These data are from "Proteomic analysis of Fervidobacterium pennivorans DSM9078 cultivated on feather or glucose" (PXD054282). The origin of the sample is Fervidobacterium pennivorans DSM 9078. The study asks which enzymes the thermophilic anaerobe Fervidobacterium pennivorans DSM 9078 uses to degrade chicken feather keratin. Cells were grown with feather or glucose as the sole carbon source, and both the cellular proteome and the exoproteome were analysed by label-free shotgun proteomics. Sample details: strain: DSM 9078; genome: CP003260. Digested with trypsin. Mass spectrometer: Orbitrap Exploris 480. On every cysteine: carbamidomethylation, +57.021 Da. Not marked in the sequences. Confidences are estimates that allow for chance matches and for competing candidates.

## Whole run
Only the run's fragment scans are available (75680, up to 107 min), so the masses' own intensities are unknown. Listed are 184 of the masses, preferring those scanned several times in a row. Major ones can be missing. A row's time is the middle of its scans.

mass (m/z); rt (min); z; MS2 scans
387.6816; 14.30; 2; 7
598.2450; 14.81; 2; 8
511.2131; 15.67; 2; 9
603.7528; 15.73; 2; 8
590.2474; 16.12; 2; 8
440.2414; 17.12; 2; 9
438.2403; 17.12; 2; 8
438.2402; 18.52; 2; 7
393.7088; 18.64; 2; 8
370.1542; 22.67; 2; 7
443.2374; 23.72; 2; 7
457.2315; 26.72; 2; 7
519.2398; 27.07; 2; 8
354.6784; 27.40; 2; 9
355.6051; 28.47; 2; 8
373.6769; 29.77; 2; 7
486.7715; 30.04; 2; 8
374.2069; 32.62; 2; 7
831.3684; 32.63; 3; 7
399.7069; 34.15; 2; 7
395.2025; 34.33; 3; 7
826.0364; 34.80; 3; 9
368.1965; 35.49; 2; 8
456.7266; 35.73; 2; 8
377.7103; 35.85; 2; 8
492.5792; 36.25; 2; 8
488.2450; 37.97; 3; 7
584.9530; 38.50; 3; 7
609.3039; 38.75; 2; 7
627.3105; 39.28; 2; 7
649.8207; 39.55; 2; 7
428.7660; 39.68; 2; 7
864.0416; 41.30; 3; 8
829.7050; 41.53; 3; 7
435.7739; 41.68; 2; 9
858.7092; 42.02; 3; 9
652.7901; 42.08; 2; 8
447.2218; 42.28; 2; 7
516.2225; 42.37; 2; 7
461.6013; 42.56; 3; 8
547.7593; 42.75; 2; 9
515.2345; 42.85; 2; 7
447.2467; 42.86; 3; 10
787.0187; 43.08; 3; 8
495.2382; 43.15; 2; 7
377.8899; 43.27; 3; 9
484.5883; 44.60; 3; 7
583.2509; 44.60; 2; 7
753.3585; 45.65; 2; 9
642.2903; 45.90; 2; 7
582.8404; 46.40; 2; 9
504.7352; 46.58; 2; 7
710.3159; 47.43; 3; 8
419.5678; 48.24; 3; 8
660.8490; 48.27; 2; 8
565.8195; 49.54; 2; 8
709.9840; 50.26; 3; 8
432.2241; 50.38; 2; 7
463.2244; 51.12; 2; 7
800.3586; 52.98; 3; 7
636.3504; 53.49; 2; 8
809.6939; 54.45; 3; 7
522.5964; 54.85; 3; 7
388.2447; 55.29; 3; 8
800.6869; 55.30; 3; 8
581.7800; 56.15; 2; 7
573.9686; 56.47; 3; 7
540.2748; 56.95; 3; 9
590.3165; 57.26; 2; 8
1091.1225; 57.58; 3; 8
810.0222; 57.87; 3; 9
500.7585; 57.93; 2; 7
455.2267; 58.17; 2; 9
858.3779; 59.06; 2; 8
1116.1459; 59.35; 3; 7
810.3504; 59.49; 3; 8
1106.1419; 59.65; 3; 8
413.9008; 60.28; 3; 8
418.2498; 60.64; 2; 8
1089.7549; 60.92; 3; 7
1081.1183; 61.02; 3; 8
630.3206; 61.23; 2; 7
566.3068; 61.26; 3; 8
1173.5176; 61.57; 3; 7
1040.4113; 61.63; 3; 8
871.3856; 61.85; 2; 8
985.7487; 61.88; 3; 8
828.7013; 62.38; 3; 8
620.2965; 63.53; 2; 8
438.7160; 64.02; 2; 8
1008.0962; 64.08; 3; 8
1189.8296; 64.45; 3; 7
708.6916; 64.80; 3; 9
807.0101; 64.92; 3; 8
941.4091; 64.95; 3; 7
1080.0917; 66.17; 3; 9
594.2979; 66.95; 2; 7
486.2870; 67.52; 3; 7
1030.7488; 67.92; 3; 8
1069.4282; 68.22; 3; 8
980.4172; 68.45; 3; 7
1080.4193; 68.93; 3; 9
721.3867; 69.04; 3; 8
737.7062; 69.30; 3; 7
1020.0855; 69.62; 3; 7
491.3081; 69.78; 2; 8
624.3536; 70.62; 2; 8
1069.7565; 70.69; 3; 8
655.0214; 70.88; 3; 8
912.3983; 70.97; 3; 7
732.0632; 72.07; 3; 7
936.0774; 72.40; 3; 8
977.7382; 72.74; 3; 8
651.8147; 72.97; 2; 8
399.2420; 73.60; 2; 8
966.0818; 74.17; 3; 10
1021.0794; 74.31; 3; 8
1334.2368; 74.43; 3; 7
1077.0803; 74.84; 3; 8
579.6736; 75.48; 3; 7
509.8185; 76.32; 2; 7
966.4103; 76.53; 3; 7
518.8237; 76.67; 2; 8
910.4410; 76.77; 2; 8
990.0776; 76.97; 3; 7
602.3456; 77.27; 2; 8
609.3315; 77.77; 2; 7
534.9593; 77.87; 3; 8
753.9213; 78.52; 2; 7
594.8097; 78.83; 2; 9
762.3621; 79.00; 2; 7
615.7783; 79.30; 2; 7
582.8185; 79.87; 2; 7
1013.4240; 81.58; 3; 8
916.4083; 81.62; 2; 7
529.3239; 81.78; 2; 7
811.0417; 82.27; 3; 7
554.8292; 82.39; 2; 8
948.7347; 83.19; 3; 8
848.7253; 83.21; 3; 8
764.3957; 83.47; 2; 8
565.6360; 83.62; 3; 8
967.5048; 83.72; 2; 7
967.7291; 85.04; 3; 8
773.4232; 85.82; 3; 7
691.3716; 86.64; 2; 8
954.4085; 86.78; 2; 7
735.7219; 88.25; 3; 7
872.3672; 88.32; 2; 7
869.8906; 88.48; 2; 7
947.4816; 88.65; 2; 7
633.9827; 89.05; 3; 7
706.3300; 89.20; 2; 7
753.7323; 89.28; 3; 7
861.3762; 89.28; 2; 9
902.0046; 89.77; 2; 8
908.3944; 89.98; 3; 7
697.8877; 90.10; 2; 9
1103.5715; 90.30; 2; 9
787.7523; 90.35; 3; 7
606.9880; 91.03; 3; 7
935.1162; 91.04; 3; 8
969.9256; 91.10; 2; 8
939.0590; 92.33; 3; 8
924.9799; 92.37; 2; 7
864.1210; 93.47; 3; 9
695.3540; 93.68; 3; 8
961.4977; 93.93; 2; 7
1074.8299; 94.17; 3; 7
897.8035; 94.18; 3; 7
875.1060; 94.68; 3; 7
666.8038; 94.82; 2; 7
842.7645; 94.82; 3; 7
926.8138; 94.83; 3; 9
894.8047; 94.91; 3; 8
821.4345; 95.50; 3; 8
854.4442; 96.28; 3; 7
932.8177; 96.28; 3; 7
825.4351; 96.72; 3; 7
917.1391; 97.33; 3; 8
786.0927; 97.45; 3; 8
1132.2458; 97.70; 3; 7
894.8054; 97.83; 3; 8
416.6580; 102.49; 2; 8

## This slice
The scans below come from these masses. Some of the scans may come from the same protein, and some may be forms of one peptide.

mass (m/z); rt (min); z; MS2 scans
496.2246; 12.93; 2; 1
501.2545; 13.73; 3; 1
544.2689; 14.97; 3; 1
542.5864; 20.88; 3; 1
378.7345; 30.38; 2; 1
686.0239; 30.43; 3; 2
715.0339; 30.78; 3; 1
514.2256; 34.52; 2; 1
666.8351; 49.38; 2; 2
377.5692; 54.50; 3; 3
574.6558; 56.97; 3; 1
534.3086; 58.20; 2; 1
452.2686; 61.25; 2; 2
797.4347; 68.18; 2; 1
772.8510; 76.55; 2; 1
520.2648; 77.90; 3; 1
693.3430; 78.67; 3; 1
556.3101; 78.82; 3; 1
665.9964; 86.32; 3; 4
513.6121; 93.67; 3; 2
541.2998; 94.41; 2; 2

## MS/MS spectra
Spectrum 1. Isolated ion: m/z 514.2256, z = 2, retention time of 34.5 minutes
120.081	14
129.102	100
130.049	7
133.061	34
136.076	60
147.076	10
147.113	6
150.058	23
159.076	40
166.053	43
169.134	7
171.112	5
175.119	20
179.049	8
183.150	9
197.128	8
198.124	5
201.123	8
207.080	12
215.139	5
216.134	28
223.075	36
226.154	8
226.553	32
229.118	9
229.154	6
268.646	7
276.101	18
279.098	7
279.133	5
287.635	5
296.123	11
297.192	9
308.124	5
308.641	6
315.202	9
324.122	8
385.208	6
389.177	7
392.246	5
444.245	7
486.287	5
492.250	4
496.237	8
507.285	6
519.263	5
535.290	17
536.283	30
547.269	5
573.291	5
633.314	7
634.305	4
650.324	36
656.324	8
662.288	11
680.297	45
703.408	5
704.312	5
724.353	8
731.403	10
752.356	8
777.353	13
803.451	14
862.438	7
Candidate peptides:
1) SKVEEMTGM[Oxidation] - 0.90
2) SKVEEM[Oxidation]TGM - 0.10
The site of the modification is ambiguous.
Source protein: Asp23/Gls24 family envelope stress response protein (Ferpe_0903, H9UBX1)
Assigned peaks, assuming the first:
- y2-CH4SO, 159.076
- y1, 166.053
- b2-H2O, 198.124
- b2, 216.134
- y2, 223.075
- b3-H2O, 297.192
- b3, 315.202
- y3, 324.122
- b4, 444.245
- b5, 573.291

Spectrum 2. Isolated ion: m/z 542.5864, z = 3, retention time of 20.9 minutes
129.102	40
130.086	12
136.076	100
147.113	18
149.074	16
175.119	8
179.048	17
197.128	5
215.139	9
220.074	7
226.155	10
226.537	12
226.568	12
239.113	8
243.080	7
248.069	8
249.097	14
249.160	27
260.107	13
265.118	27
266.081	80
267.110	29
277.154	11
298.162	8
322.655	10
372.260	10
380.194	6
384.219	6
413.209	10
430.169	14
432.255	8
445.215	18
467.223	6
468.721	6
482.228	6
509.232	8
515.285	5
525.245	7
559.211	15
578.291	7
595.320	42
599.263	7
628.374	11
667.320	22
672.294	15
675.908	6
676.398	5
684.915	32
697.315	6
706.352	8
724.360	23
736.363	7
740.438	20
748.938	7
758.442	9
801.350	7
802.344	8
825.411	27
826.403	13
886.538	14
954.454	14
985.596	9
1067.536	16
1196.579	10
Candidate peptides:
1) YEHELETEYREK - 0.99
Source protein: Uncharacterized protein (Ferpe_1335, H9UD19)
Assigned peaks:
- y1-H2O, 129.102
- y1-NH3, 130.086
- Y immonium, 136.076
- y1, 147.113
- internal EH-CO, 239.113
- internal EH-H2O, 249.097
- a2, 265.118
- internal EH, 267.110
- y4 2+, 298.162
- internal HEL, 380.194
- y6 2+, 413.209
- b3, 430.169
- y3, 432.255
- y10 3+, 445.215
- y7-H2O 2+, 468.721
- internal EHEL, 509.232
- b4, 559.211
- y4-NH3, 578.291
- y4, 595.320
- y10 2+, 667.320
- b5, 672.294
- y5-H2O, 706.352
- y5, 724.360
- b6, 801.350
- y6, 825.411
- y7, 954.454
- y8, 1067.536
- y9, 1196.579

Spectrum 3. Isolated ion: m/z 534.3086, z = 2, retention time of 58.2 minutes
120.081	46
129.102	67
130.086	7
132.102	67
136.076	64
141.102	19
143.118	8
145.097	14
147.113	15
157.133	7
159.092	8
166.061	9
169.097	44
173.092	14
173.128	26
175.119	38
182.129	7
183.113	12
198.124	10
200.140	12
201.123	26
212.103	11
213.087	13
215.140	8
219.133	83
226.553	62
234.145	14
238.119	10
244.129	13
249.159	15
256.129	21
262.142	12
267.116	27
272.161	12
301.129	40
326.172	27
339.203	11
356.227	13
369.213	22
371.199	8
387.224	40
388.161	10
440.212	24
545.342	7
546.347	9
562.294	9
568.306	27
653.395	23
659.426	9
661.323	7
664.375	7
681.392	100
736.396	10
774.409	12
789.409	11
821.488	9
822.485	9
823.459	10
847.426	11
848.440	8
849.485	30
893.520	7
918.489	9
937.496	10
Candidate peptides:
1) KINPDIPASL - 0.99
Source protein: Uncharacterized protein (Ferpe_1335, H9UD19)
Assigned peaks:
- y1, 132.102
- y2-H2O, 201.123
- y2, 219.133
- internal PAS-H2O, 238.119
- internal PAS, 256.129
- y3-H2O, 272.161
- internal PDI, 326.172
- b3-NH3, 339.203
- b3, 356.227
- y4-H2O, 369.213
- y4, 387.224
- internal INPD, 440.212
- b5, 568.306
- a6, 653.395
- b6-NH3, 664.375
- b6, 681.392
- a8, 821.488
- a8 isotope, 822.485
- b8, 849.485
- b9-H2O, 918.489

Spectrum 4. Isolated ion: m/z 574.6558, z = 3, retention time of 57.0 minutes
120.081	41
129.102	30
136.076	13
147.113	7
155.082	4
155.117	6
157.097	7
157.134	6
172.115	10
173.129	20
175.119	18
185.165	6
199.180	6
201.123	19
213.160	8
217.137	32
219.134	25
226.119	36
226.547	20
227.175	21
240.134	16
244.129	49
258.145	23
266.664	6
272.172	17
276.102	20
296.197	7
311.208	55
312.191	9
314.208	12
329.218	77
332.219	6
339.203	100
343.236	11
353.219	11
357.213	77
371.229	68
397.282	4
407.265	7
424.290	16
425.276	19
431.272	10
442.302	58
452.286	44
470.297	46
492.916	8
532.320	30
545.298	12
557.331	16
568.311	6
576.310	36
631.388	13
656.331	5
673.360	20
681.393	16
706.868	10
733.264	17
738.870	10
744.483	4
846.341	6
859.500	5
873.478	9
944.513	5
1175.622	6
Compared with scan 3, the neutral mass is about 654.34 Da heavier. Shared peaks include scan 3's b5 and b6. Moved by the same mass: that scan's y2 to 873.478 (y7 here).
Candidate peptides:
1) KINPDIPASLQEQIR - 0.90
Source protein: Uncharacterized protein (Ferpe_1335, H9UD19)
Assigned peaks:
- y1, 175.119
- b3-NH3, 339.203
- y4, 545.298
- b5, 568.311
- y5-NH3, 656.331
- y5, 673.360
- b6, 681.393
- y7, 873.478
- y8, 944.513
Apparently also in the isolation window: MIPGM[Oxidation]GGAMDLVTGAKR, charge 3, m/z 574.29; its peaks: y4 431.272, y5 532.320, y6 631.388, y8 859.500, y12 1175.622

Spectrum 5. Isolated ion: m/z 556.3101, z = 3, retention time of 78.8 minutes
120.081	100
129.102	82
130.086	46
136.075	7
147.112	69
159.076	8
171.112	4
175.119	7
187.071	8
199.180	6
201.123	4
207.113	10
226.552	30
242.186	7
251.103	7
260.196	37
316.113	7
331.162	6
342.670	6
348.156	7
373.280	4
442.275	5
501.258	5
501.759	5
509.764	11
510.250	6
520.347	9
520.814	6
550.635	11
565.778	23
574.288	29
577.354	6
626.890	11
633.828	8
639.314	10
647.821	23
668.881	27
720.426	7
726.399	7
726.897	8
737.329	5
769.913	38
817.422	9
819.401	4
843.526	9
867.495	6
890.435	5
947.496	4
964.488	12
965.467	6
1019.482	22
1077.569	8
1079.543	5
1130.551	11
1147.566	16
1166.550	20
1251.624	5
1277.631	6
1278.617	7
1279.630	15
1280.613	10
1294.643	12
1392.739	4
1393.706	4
Candidate peptides:
1) KSDVRDVFAEFIIK - 0.99
Source protein: Uncharacterized protein (Ferpe_1335, H9UD19)
Assigned peaks:
- F immonium, 120.081
- y1-H2O, 129.102
- y1-NH3, 130.086
- y1, 147.112
- y2-H2O, 242.186
- y2, 260.196
- b3, 331.162
- b6-NH3 2+, 342.670
- internal FAE, 348.156
- y3, 373.280
- b9-NH3 2+, 501.258
- b9-NH3 2+ isotope, 501.759
- b9 2+, 509.764
- y4, 520.347
- parent-NH3 3+, 550.635
- b10-NH3 2+, 565.778
- b10 2+, 574.288
- b11-NH3 2+, 639.314
- b11 2+, 647.821
- y11 2+, 668.881
- y6, 720.426
- y12 2+, 726.399
- y12 2+ isotope, 726.897
- y13 2+, 769.913
- y7, 867.495
- b8, 947.496
- b10-NH3, 1130.551
- b10, 1147.566
- b11, 1294.643

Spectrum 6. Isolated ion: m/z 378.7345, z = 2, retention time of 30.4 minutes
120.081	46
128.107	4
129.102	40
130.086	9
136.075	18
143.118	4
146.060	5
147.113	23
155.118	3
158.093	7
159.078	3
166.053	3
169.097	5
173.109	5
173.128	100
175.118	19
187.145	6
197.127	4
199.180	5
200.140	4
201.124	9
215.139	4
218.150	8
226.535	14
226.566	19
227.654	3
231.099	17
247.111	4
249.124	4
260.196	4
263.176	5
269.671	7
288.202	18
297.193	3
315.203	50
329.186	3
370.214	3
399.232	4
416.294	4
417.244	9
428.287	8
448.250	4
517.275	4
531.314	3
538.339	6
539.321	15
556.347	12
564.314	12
Candidate peptides:
1) SIQLPAK - 0.98
Source protein: Asp23/Gls24 family envelope stress response protein (Ferpe_0903, H9UBX1)
Assigned peaks:
- y1-H2O, 129.102
- y1-NH3, 130.086
- y1, 147.113
- internal PA, 169.097
- a2, 173.128
- y2-H2O, 200.140
- b2, 201.124
- y2, 218.150
- y3-H2O, 297.193
- y3, 315.203
- b3, 329.186
- y4, 428.287
- b5, 539.321
- y5, 556.347

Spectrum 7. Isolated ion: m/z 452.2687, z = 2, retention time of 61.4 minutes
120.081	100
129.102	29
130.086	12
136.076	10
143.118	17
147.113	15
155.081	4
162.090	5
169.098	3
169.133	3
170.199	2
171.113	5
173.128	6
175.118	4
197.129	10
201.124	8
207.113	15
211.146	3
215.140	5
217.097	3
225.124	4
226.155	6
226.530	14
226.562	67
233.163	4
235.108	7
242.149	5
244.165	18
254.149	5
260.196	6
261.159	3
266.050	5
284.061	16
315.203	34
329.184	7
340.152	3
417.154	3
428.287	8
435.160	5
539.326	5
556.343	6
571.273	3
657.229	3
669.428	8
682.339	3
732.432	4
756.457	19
Compared with scan 6, the neutral mass is about 147.07 Da heavier. Recurring here: that scan's y1, y3, y4 and y5.
Candidate peptides:
1) FSIQLPAK - 0.95
Source protein: Asp23/Gls24 family envelope stress response protein (Ferpe_0903, H9UBX1)
Assigned peaks:
- F immonium, 120.081
- y1-H2O, 129.102
- y1-NH3, 130.086
- y1, 147.113
- internal PA, 169.098
- y2-NH3, 201.124
- a2, 207.113
- internal LP, 211.146
- b2-H2O, 217.097
- b2, 235.108
- internal IQ, 242.149
- y3, 315.203
- internal SIQ, 329.184
- y4, 428.287
- y5, 556.343
- y6, 669.428
- y7, 756.457

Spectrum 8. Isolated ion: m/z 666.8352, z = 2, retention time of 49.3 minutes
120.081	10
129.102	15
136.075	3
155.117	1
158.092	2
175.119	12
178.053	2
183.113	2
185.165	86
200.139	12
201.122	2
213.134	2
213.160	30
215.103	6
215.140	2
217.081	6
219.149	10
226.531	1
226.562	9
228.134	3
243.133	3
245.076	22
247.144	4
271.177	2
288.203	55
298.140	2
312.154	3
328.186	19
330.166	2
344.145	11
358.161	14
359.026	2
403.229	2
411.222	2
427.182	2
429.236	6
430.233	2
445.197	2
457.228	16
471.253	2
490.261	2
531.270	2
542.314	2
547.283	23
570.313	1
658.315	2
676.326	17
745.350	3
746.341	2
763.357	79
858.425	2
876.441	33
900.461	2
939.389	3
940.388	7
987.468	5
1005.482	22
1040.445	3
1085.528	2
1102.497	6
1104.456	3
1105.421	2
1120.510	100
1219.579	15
Candidate peptides:
1) IVDELSEGSDLR - 0.99
Source protein: Uncharacterized protein (Ferpe_1335, H9UD19)
Assigned peaks:
- y1-NH3, 158.092
- y1, 175.119
- internal LS-H2O, 183.113
- a2, 185.165
- internal LS, 201.122
- b2, 213.160
- internal VD, 215.103
- internal EL-CO, 215.140
- internal SE, 217.081
- internal EL, 243.133
- internal DE, 245.076
- y2-NH3, 271.177
- y2, 288.203
- internal ELS-H2O, 312.154
- b3, 328.186
- internal ELS, 330.166
- internal VDE, 344.145
- internal DEL, 358.161
- y3, 403.229
- a4, 429.236
- b4, 457.228
- y4, 490.261
- a5, 542.314
- y5, 547.283
- b5, 570.313
- parent-NH3 2+, 658.315
- y6, 676.326
- y7-H2O, 745.350
- y7, 763.357
- y8-H2O, 858.425
- y8, 876.441
- y9-H2O, 987.468
- y9, 1005.482
- y10-H2O, 1102.497
- y10, 1120.510
- y11, 1219.579

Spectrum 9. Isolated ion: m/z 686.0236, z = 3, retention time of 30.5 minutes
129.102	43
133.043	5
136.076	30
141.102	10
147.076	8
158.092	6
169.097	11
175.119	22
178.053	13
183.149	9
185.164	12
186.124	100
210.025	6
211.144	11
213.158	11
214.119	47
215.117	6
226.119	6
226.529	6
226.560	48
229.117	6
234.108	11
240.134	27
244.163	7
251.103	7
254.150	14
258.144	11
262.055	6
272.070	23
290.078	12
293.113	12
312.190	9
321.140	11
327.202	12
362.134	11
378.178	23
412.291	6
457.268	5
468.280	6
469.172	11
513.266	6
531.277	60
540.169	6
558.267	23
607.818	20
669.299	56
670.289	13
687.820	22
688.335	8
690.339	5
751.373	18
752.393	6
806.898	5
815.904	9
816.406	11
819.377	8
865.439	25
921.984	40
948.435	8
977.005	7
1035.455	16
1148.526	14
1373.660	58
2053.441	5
Candidate peptides:
1) NVIVEKPQLSEEEEKER - 0.99
Source protein: Asp23/Gls24 family envelope stress response protein (Ferpe_0903, H9UBX1)
Assigned peaks:
- y1-NH3, 158.092
- y1, 175.119
- a2, 186.124
- b2, 214.119
- b3, 327.202
- y5, 690.339
- y12 2+, 751.373
- y13-H2O 2+, 806.898
- y13 2+, 815.904
- y13 2+ isotope, 816.406
- y6, 819.377
- y14 2+, 865.439
- y15 2+, 921.984
- y7, 948.435
- y8, 1035.455
- y9, 1148.526
- y11, 1373.660

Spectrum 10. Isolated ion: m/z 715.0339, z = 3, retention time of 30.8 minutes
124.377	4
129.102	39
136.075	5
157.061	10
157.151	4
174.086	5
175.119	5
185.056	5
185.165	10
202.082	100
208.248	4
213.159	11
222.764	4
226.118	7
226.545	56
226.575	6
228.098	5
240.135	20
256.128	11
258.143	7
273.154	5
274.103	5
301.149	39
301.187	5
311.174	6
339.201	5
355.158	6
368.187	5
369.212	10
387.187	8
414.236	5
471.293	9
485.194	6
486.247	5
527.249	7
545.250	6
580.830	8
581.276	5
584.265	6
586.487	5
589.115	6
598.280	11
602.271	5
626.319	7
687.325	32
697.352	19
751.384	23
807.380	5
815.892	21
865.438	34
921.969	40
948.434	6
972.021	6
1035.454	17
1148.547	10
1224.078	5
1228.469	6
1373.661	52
Against scan 9, the neutral mass is about 87.03 Da heavier. Recurring here: scan 9's y7, y8, y9, y11, y12 2+, y13 2+, y14 2+ and y15 2+. Moved by the same mass: that scan's b2 to 301.149 (b3 here), b3 to 414.236 (b4 here).
Candidate peptides:
1) SNVIVEKPQLSEEEEKER - 0.99
Source protein: Asp23/Gls24 family envelope stress response protein (Ferpe_0903, H9UBX1)
Assigned peaks:
- a2, 174.086
- y1, 175.119
- b2-NH3, 185.056
- internal VI-CO, 185.165
- b2, 202.082
- internal VI, 213.159
- internal PQ, 226.118
- internal EK-H2O, 240.135
- internal EK, 258.143
- a3, 273.154
- b3, 301.149
- internal PQL, 339.201
- internal EEK, 387.187
- b4, 414.236
- y11 2+, 687.325
- y12 2+, 751.384
- y13-NH3 2+, 807.380
- y13 2+, 815.892
- y14 2+, 865.438
- y15 2+, 921.969
- y7, 948.434
- y8, 1035.454
- y9, 1148.547
- y11, 1373.661

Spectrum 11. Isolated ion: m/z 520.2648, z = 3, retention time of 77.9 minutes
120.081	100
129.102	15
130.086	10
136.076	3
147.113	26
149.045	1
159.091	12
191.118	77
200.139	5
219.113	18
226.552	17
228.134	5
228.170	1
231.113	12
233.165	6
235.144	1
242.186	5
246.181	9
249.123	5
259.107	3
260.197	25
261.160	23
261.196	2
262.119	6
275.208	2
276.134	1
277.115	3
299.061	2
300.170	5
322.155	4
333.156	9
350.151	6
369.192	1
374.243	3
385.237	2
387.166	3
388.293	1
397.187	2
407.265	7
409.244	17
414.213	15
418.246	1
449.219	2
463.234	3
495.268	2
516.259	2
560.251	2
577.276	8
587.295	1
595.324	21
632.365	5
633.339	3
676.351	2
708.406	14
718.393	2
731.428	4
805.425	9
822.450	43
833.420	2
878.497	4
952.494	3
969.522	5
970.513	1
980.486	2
Candidate peptides:
1) EFQFEFVDELKK - 0.99
Source protein: Uncharacterized protein (Ferpe_1335, H9UD19)
Assigned peaks:
- F immonium, 120.081
- y1-H2O, 129.102
- y1-NH3, 130.086
- y1, 147.113
- a2, 249.123
- b2-H2O, 259.107
- y2, 275.208
- b2, 277.115
- b3-H2O, 387.166
- y3, 388.293
- y8-H2O 2+, 495.268
- y5, 632.365
- y6, 731.428
- y7, 878.497

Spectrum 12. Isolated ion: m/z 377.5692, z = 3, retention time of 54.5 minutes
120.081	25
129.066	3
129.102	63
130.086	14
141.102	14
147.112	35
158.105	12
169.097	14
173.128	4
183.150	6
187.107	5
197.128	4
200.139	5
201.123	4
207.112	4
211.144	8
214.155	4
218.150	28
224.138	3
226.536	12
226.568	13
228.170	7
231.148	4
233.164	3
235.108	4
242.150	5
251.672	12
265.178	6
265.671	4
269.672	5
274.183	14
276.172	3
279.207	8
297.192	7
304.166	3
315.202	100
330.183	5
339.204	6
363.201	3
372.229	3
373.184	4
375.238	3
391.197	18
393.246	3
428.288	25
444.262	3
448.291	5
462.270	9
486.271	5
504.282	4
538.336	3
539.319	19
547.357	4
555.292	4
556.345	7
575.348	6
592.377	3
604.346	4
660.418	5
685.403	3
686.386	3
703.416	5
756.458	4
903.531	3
Against scan 7, the neutral mass is about 227.16 Da heavier. Shared peaks include that scan's y1, y3, y4, y5 and y7. Moved by the same mass: that scan's b2 to 462.270 (b4 here).
Candidate peptides:
1) VKFSIQLPAK - 0.99
Source protein: Asp23/Gls24 family envelope stress response protein (Ferpe_0903, H9UBX1)
Assigned peaks:
- F immonium, 120.081
- y1-H2O, 129.102
- y1-NH3, 130.086
- internal PA-CO, 141.102
- y1, 147.112
- y3 2+, 158.105
- internal PA, 169.097
- y2-H2O, 200.139
- y2-NH3, 201.123
- internal FS-CO, 207.112
- b2-NH3, 211.144
- internal IQ-CO, 214.155
- y2, 218.150
- b2, 228.170
- internal FS, 235.108
- internal IQ, 242.150
- internal KF, 276.172
- y3-H2O, 297.192
- y3, 315.202
- internal QLP, 339.204
- internal KFS, 363.201
- b3, 375.238
- y4, 428.288
- b4-H2O, 444.262
- b4, 462.270
- y5-NH3, 539.319
- a5, 547.357
- y5, 556.345
- b5, 575.348
- b6-H2O, 685.403
- b6-NH3, 686.386
- b6, 703.416
- y7, 756.458
- y8, 903.531

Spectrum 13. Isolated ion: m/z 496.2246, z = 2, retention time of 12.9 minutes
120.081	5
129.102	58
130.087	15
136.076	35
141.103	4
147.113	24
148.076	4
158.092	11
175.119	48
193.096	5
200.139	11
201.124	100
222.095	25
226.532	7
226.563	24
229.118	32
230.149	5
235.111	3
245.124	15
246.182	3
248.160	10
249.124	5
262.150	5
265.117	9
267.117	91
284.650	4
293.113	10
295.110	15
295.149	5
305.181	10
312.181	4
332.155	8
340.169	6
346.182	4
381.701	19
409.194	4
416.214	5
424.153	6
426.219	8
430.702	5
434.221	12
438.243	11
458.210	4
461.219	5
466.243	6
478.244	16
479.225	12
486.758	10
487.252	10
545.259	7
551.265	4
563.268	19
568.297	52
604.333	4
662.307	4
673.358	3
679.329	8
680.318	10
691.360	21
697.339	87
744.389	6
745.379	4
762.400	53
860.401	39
Candidate peptides:
1) MYEAANHR - 0.99
Source protein: Uncharacterized protein (Ferpe_1335, H9UD19)
Assigned peaks:
- Y immonium, 136.076
- y1-NH3, 158.092
- y1, 175.119
- internal YE-CO, 265.117
- a2, 267.117
- y5 2+, 284.650
- internal YE, 293.113
- b2, 295.110
- y2-NH3, 295.149
- y2, 312.181
- y6-H2O 2+, 340.169
- y3-NH3, 409.194
- b3, 424.153
- y3, 426.219
- y7 2+, 430.702
- y5-NH3, 551.265
- y5, 568.297
- y6-H2O, 679.329
- y6-NH3, 680.318
- y6, 697.339
- y7, 860.401

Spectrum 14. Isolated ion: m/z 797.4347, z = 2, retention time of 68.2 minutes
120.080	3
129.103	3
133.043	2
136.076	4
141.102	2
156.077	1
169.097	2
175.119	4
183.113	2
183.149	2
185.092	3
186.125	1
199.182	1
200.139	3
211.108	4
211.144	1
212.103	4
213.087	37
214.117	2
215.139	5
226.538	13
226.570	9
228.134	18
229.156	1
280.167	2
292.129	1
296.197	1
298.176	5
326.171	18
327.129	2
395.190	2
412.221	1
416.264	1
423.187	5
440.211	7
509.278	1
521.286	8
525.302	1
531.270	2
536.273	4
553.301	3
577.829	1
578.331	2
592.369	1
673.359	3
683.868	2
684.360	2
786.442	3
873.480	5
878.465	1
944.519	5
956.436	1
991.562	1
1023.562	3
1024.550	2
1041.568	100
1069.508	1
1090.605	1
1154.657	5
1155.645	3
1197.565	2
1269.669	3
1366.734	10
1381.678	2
Against scan 4, this peptide measures about 128.09 Da lighter. The peaks in common include that scan's y1, y5, y7 and y8. Moved by the same mass: scan 4's b5 to 440.211 (b4 here), b6 to 553.301 (b5 here).
Candidate peptides:
1) INPDIPASLQEQIR - 0.99
Source protein: Uncharacterized protein (Ferpe_1335, H9UD19)
Assigned peaks:
- internal PA-CO, 141.102
- internal PA, 169.097
- y1, 175.119
- internal IP-CO, 183.149
- internal PD-CO, 185.092
- a2, 200.139
- b2-NH3, 211.108
- internal IP, 211.144
- internal NP, 212.103
- internal PD, 213.087
- b2, 228.134
- internal PDI, 326.171
- internal NPD, 327.129
- a4, 412.221
- y3, 416.264
- b4-NH3, 423.187
- b4, 440.211
- y9 2+, 521.286
- a5, 525.302
- b5-NH3, 536.273
- b5, 553.301
- y10 2+, 577.829
- y10 2+ isotope, 578.331
- y5, 673.359
- y12 2+, 683.868
- y6, 786.442
- y7, 873.480
- y8, 944.519
- y9-H2O, 1023.562
- y9-NH3, 1024.550
- y9, 1041.568
- y10, 1154.657
- y11, 1269.669
- y12, 1366.734

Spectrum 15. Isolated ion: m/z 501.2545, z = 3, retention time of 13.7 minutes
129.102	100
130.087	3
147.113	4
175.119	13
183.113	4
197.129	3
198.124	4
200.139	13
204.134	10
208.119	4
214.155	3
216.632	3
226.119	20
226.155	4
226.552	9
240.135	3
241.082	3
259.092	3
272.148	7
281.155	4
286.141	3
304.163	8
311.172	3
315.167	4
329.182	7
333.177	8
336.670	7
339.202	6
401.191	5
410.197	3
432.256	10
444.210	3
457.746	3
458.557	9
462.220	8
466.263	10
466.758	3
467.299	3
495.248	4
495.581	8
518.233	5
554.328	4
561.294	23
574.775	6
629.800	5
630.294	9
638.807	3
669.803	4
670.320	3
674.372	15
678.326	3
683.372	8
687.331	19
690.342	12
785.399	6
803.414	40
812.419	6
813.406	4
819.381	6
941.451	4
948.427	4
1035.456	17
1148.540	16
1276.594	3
Compared with scan 9, this peptide measures about 554.31 Da lighter. The peaks in common include scan 9's y1, y5, y6, y7, y8 and y9.
Candidate peptides:
1) KPQLSEEEEKER - 0.99
Source protein: Asp23/Gls24 family envelope stress response protein (Ferpe_0903, H9UBX1)
Assigned peaks:
- y1, 175.119
- internal PQ-CO, 198.124
- y3-NH3 2+, 208.119
- y3 2+, 216.632
- internal PQ, 226.119
- b2, 226.155
- internal EE-H2O, 241.082
- internal EE, 259.092
- y4-H2O 2+, 272.148
- y4 2+, 281.155
- y2, 304.163
- internal QLS-H2O, 311.172
- internal QLS, 329.182
- y5-H2O 2+, 336.670
- internal PQL, 339.202
- y6-H2O 2+, 401.191
- y6 2+, 410.197
- y3, 432.256
- y11 3+, 458.557
- b8-H2O 2+, 462.220
- b4, 467.299
- parent-H2O 3+, 495.248
- parent-NH3 3+, 495.581
- y8 2+, 518.233
- b5, 554.328
- y4, 561.294
- y9 2+, 574.775
- y10-H2O 2+, 629.800
- y10-NH3 2+, 630.294
- y10 2+, 638.807
- y11-H2O 2+, 678.326
- b6, 683.372
- y11 2+, 687.331
- y5, 690.342
- b7, 812.419
- y6, 819.381
- b8, 941.451
- y7, 948.427
- y8, 1035.456
- y9, 1148.540
- y10, 1276.594

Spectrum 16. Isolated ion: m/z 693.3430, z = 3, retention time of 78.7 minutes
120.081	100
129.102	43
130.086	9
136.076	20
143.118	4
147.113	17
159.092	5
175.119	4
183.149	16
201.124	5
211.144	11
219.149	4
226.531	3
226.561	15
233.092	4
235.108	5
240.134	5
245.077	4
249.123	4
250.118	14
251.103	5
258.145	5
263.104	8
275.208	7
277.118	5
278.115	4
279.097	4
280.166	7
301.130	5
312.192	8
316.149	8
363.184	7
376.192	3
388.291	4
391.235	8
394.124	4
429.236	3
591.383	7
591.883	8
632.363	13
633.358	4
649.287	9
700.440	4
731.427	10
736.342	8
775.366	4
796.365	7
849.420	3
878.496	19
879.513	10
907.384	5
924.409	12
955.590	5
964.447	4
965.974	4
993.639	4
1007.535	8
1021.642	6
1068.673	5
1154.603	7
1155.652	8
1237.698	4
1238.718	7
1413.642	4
Relative to scan 11, this peptide measures about 519.23 Da heavier. The peaks in common include scan 11's y1, y2, y3, y5, y6 and y7. Shifted by that mass: scan 11's b2 to 796.365 (b6 here).
Candidate peptides:
1) FDEKEFQFEFVDELKK - 0.99
Source protein: Uncharacterized protein (Ferpe_1335, H9UD19)
Assigned peaks:
- F immonium, 120.081
- y1-H2O, 129.102
- y1-NH3, 130.086
- y1, 147.113
- a2, 235.108
- internal EK-H2O, 240.134
- internal DE, 245.077
- internal EF-CO, 249.123
- internal EK, 258.145
- b2, 263.104
- y2, 275.208
- internal EF, 277.118
- y3, 388.291
- y5, 632.363
- b5, 649.287
- y6, 731.427
- b6, 796.365
- y7, 878.496
- b7-NH3, 907.384
- b7, 924.409
- y15 2+, 965.974
- y8, 1007.535
- y9, 1154.603

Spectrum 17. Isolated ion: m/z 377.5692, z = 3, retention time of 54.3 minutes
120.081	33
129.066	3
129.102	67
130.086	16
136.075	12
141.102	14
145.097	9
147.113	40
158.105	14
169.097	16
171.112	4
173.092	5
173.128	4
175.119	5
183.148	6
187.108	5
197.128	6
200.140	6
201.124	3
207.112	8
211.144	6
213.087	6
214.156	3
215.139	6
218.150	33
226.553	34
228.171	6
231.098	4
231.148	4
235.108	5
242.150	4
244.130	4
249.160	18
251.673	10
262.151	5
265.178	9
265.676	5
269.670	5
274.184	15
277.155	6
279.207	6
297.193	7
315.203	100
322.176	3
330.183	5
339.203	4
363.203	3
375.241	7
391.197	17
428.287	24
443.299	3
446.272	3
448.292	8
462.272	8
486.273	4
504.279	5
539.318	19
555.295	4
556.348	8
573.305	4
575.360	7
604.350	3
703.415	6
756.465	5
The same precursor as scan 12 and at about the same time. Recurring here: scan 12's b6, y1, y2, y3, y3 2+, y4, y5 and y7.
Candidate peptides:
1) VKFSIQLPAK - 0.99
Source protein: Asp23/Gls24 family envelope stress response protein (Ferpe_0903, H9UBX1)
Assigned peaks:
- F immonium, 120.081
- y1-H2O, 129.102
- y1-NH3, 130.086
- internal PA-CO, 141.102
- y1, 147.113
- y3 2+, 158.105
- internal PA, 169.097
- y2-H2O, 200.140
- y2-NH3, 201.124
- internal FS-CO, 207.112
- b2-NH3, 211.144
- internal IQ-CO, 214.156
- y2, 218.150
- b2, 228.171
- internal FS, 235.108
- internal IQ, 242.150
- y3-H2O, 297.193
- y3, 315.203
- internal QLP, 339.203
- internal KFS, 363.203
- b3, 375.241
- y4, 428.287
- b4, 462.272
- y5-NH3, 539.318
- y5, 556.348
- b5, 575.360
- b6, 703.415
- y7, 756.465

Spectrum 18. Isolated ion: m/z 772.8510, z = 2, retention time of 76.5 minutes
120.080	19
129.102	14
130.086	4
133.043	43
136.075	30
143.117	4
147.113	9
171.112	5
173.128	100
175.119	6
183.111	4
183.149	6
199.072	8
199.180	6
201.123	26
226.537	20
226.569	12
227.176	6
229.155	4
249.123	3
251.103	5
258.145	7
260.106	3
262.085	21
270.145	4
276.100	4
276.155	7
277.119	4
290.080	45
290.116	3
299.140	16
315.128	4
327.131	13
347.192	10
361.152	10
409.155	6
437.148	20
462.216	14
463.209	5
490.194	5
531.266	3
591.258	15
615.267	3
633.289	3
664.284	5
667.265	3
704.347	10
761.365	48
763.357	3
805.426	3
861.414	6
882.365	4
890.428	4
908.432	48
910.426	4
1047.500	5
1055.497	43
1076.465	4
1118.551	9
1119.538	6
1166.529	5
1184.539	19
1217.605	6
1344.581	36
Candidate peptides:
1) TVCEFFGLEDAEK - 0.99
Source protein: Asp23/Gls24 family envelope stress response protein (Ferpe_0903, H9UBX1)
Assigned peaks:
- F immonium, 120.080
- y1-H2O, 129.102
- y1-NH3, 130.086
- C(cam) immonium, 133.043
- internal GL-CO, 143.117
- y1, 147.113
- internal GL, 171.112
- a2, 173.128
- b2-H2O, 183.111
- b2, 201.123
- internal EF-CO, 249.123
- y2-H2O, 258.145
- internal VC, 260.106
- internal CE-CO, 262.085
- y2, 276.155
- internal EF, 277.119
- internal CE, 290.080
- y3, 347.192
- b3, 361.152
- internal CEF, 437.148
- y4, 462.216
- b4, 490.194
- y5, 591.258
- y11-NH3 2+, 664.284
- y6, 704.347
- y7, 761.365
- y8-H2O, 890.428
- y8, 908.432
- y9, 1055.497
- y10-H2O, 1166.529
- y10, 1184.539
- y11, 1344.581

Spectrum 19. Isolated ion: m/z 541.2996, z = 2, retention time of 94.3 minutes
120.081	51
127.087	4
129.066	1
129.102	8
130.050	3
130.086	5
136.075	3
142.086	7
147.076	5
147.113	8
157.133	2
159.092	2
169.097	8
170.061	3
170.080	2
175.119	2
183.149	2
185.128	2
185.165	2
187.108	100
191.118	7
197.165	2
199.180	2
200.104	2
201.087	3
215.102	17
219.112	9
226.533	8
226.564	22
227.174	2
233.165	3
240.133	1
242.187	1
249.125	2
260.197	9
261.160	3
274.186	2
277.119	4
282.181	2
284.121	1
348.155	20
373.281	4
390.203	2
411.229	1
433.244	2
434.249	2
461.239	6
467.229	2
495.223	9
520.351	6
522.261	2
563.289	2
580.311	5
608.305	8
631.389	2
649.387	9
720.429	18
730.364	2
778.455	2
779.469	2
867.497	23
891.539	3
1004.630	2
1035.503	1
Compared with scan 5, this peptide measures about 585.32 Da lighter. Recurring here: scan 5's y1, y2, y3, y4, y6 and y7.
Candidate peptides:
1) DVFAEFIIK - 0.99
Source protein: Uncharacterized protein (Ferpe_1335, H9UD19)
Assigned peaks:
- F immonium, 120.081
- y1-H2O, 129.102
- y1-NH3, 130.086
- y1, 147.113
- a2, 187.108
- internal FA-CO, 191.118
- internal II-CO, 199.180
- internal AE, 201.087
- b2, 215.102
- internal FA, 219.112
- internal II, 227.174
- internal FI-CO, 233.165
- y2-H2O, 242.187
- internal EF-CO, 249.125
- y2, 260.197
- internal FI, 261.160
- internal EF, 277.119
- internal FAE, 348.155
- y3, 373.281
- internal EFI, 390.203
- y7 2+, 434.249
- internal AEFI, 461.239
- internal FAEF, 495.223
- y4, 520.351
- y5, 649.387
- y6, 720.429
- y7, 867.497

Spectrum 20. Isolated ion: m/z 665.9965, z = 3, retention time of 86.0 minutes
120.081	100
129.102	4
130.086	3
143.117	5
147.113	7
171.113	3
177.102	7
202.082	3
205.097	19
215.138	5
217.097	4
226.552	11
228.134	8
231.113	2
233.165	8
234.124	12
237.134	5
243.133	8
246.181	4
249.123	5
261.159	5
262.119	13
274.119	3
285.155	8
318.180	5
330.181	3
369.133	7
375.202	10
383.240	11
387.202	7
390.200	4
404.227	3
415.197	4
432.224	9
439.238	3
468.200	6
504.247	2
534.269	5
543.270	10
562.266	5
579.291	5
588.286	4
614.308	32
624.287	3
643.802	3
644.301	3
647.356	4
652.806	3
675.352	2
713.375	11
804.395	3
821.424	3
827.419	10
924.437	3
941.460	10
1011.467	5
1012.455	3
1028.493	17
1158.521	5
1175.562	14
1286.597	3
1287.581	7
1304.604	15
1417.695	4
Candidate peptides:
1) FGLNFIEFSNNVACHVK - 0.99
Source protein: Asp23/Gls24 family envelope stress response protein (Ferpe_0903, H9UBX1)
Assigned peaks:
- F immonium, 120.081
- y1-H2O, 129.102
- y1-NH3, 130.086
- internal GL-CO, 143.117
- y1, 147.113
- internal GL, 171.113
- a2, 177.102
- internal SN, 202.082
- b2, 205.097
- internal IE-CO, 215.138
- internal LN, 228.134
- internal FI-CO, 233.165
- internal NF-CO, 234.124
- internal HV, 237.134
- internal IE, 243.133
- y2, 246.181
- internal FI, 261.159
- internal NF, 262.119
- internal GLN, 285.155
- b3, 318.180
- internal ACH, 369.133
- internal LNF, 375.202
- y3, 383.240
- internal FIE, 390.200
- a4, 404.227
- b4-NH3, 415.197
- b4, 432.224
- internal VACH, 468.200
- internal NFIE, 504.247
- y4, 543.270
- b5-NH3, 562.266
- b5, 579.291
- y10 2+, 588.286
- y5, 614.308
- y11-H2O 2+, 643.802
- y11-H2O 2+ isotope, 644.301
- y11 2+, 652.806
- b6-NH3, 675.352
- y6, 713.375
- b7-NH3, 804.395
- b7, 821.424
- y7, 827.419
- y8-NH3, 924.437
- y8, 941.460
- y9-NH3, 1011.467
- y9, 1028.493
- y10, 1175.562
- y11-H2O, 1286.597
- y11-NH3, 1287.581
- y11, 1304.604
- y12, 1417.695

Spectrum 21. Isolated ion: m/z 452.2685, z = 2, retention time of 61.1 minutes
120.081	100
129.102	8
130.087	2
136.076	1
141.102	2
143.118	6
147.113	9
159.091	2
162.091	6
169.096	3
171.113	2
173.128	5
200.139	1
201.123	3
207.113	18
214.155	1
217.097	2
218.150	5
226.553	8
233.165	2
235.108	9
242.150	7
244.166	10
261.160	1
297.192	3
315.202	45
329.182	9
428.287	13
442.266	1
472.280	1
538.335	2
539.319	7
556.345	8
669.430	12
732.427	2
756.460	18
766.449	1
Same precursor as scan 7 and at about the same time. Shared peaks include that scan's b2, y1, y3, y4, y5, y6 and y7.
Candidate peptides:
1) FSIQLPAK - 0.99
Source protein: Asp23/Gls24 family envelope stress response protein (Ferpe_0903, H9UBX1)
Assigned peaks:
- F immonium, 120.081
- y1-H2O, 129.102
- y1-NH3, 130.087
- internal PA-CO, 141.102
- y1, 147.113
- internal PA, 169.096
- y2-H2O, 200.139
- y2-NH3, 201.123
- a2, 207.113
- internal IQ-CO, 214.155
- b2-H2O, 217.097
- y2, 218.150
- b2, 235.108
- internal IQ, 242.150
- y3-H2O, 297.192
- y3, 315.202
- internal SIQ, 329.182
- y4, 428.287
- internal SIQL, 442.266
- y5-NH3, 539.319
- y5, 556.345
- y6, 669.430
- y7, 756.460

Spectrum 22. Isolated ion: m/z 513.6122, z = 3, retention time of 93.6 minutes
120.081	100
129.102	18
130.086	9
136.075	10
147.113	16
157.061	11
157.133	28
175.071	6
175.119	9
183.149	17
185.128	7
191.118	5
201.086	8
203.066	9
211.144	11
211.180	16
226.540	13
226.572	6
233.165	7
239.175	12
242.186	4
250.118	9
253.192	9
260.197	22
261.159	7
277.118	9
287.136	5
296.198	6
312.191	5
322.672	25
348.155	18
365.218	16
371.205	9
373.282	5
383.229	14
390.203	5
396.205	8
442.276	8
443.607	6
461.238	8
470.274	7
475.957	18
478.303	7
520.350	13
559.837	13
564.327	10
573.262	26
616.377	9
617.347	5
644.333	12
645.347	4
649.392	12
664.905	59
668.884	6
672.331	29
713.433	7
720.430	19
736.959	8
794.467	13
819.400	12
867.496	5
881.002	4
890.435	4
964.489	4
Against scan 5, this peptide measures about 128.09 Da lighter. Recurring here: that scan's y1, y2, y3, y4, y6, y7 and y11 2+. Moved by the same mass: that scan's b3 to 203.066 (b2 here), b8 to 819.400 (b7 here).
Candidate peptides:
1) SDVRDVFAEFIIK - 0.99
Source protein: Uncharacterized protein (Ferpe_1335, H9UD19)
Assigned peaks:
- F immonium, 120.081
- y1-H2O, 129.102
- y1-NH3, 130.086
- y1, 147.113
- a2, 175.071
- b2, 203.066
- y2-H2O, 242.186
- y2, 260.197
- b5 2+, 287.136
- internal FAE, 348.155
- internal DVR, 371.205
- y3, 373.282
- internal EFI, 390.203
- internal AEFI, 461.238
- internal VRDV, 470.274
- y4, 520.350
- b5, 573.262
- a6, 644.333
- y5, 649.392
- y11 2+, 668.884
- b6, 672.331
- y6, 720.430
- b7, 819.400
- y7, 867.496
- b8, 890.435

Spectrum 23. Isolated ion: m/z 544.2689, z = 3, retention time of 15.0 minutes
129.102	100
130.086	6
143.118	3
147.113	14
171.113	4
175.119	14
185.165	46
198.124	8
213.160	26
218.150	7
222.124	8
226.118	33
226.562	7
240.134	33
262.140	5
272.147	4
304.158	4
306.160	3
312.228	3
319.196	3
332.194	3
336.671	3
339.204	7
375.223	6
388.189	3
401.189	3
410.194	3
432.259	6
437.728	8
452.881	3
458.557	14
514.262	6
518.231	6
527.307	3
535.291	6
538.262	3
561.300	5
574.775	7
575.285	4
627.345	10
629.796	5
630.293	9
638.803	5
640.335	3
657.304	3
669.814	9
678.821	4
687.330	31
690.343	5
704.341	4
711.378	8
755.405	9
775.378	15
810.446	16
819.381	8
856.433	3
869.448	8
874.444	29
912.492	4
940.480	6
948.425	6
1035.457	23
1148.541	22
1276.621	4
Relative to scan 15, the neutral mass is about 129.04 Da heavier. Recurring here: scan 15's y7, y8, y8 2+, y9, y9 2+, y10 2+, y11 2+ and y11 3+.
Candidate peptides:
1) EKPQLSEEEEKER - 0.99
Source protein: Asp23/Gls24 family envelope stress response protein (Ferpe_0903, H9UBX1)
Assigned peaks:
- y1, 175.119
- b2-H2O, 240.134
- y4-H2O 2+, 272.147
- y2, 304.158
- y5-H2O 2+, 336.671
- internal PQL, 339.204
- y6-H2O 2+, 401.189
- y6 2+, 410.194
- y3, 432.259
- y11 3+, 458.557
- y8 2+, 518.231
- parent-H2O 3+, 538.262
- y4, 561.300
- y9 2+, 574.775
- y10-H2O 2+, 629.796
- y10-NH3 2+, 630.293
- y10 2+, 638.803
- y11-NH3 2+, 678.821
- y11 2+, 687.330
- y5, 690.343
- y6, 819.381
- y7, 948.425
- y8, 1035.457
- y9, 1148.541

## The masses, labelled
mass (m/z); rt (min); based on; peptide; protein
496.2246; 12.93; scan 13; MYEAANHR; Uncharacterized protein (H9UD19)
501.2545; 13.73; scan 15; KPQLSEEEEKER; Asp23/Gls24 family envelope stress response protein (H9UBX1)
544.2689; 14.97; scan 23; EKPQLSEEEEKER; Asp23/Gls24 family envelope stress response protein (H9UBX1)
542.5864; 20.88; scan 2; YEHELETEYREK; Uncharacterized protein (H9UD19)
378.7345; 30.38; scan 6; SIQLPAK; Asp23/Gls24 family envelope stress response protein (H9UBX1)
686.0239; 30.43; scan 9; NVIVEKPQLSEEEEKER; Asp23/Gls24 family envelope stress response protein (H9UBX1)
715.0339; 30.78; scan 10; SNVIVEKPQLSEEEEKER; Asp23/Gls24 family envelope stress response protein (H9UBX1)
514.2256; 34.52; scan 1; SKVEEMTGM[Oxidation] (site uncertain); Asp23/Gls24 family envelope stress response protein (H9UBX1)
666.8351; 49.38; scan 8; IVDELSEGSDLR; Uncharacterized protein (H9UD19)
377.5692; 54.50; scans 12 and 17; VKFSIQLPAK; Asp23/Gls24 family envelope stress response protein (H9UBX1)
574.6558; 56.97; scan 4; KINPDIPASLQEQIR; Uncharacterized protein (H9UD19)
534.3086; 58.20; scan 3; KINPDIPASL; Uncharacterized protein (H9UD19)
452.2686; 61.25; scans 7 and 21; FSIQLPAK; Asp23/Gls24 family envelope stress response protein (H9UBX1)
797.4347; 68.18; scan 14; INPDIPASLQEQIR; Uncharacterized protein (H9UD19)
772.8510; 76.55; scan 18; TVCEFFGLEDAEK; Asp23/Gls24 family envelope stress response protein (H9UBX1)
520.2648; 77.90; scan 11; EFQFEFVDELKK; Uncharacterized protein (H9UD19)
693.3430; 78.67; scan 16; FDEKEFQFEFVDELKK; Uncharacterized protein (H9UD19)
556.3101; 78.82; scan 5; KSDVRDVFAEFIIK; Uncharacterized protein (H9UD19)
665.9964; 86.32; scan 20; FGLNFIEFSNNVACHVK; Asp23/Gls24 family envelope stress response protein (H9UBX1)
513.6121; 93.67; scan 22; SDVRDVFAEFIIK; Uncharacterized protein (H9UD19)
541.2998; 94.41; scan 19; DVFAEFIIK; Uncharacterized protein (H9UD19)

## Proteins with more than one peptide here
- Scans 1, 6, 7, 9, 10, 12, 15, 17, 18, 20, 21 and 23: 10 peptides of Asp23/Gls24 family envelope stress response protein (Ferpe_0903, H9UBX1). These scans cover residues 18-30 and 37-90 of its 109 residues.
- Scans 2, 3, 4, 5, 8, 11, 13, 14, 16, 19 and 22: 11 peptides of Uncharacterized protein (Ferpe_1335, H9UD19). These scans cover residues 13-24, 31-44, 48-90 and 96-103 of its 124 residues.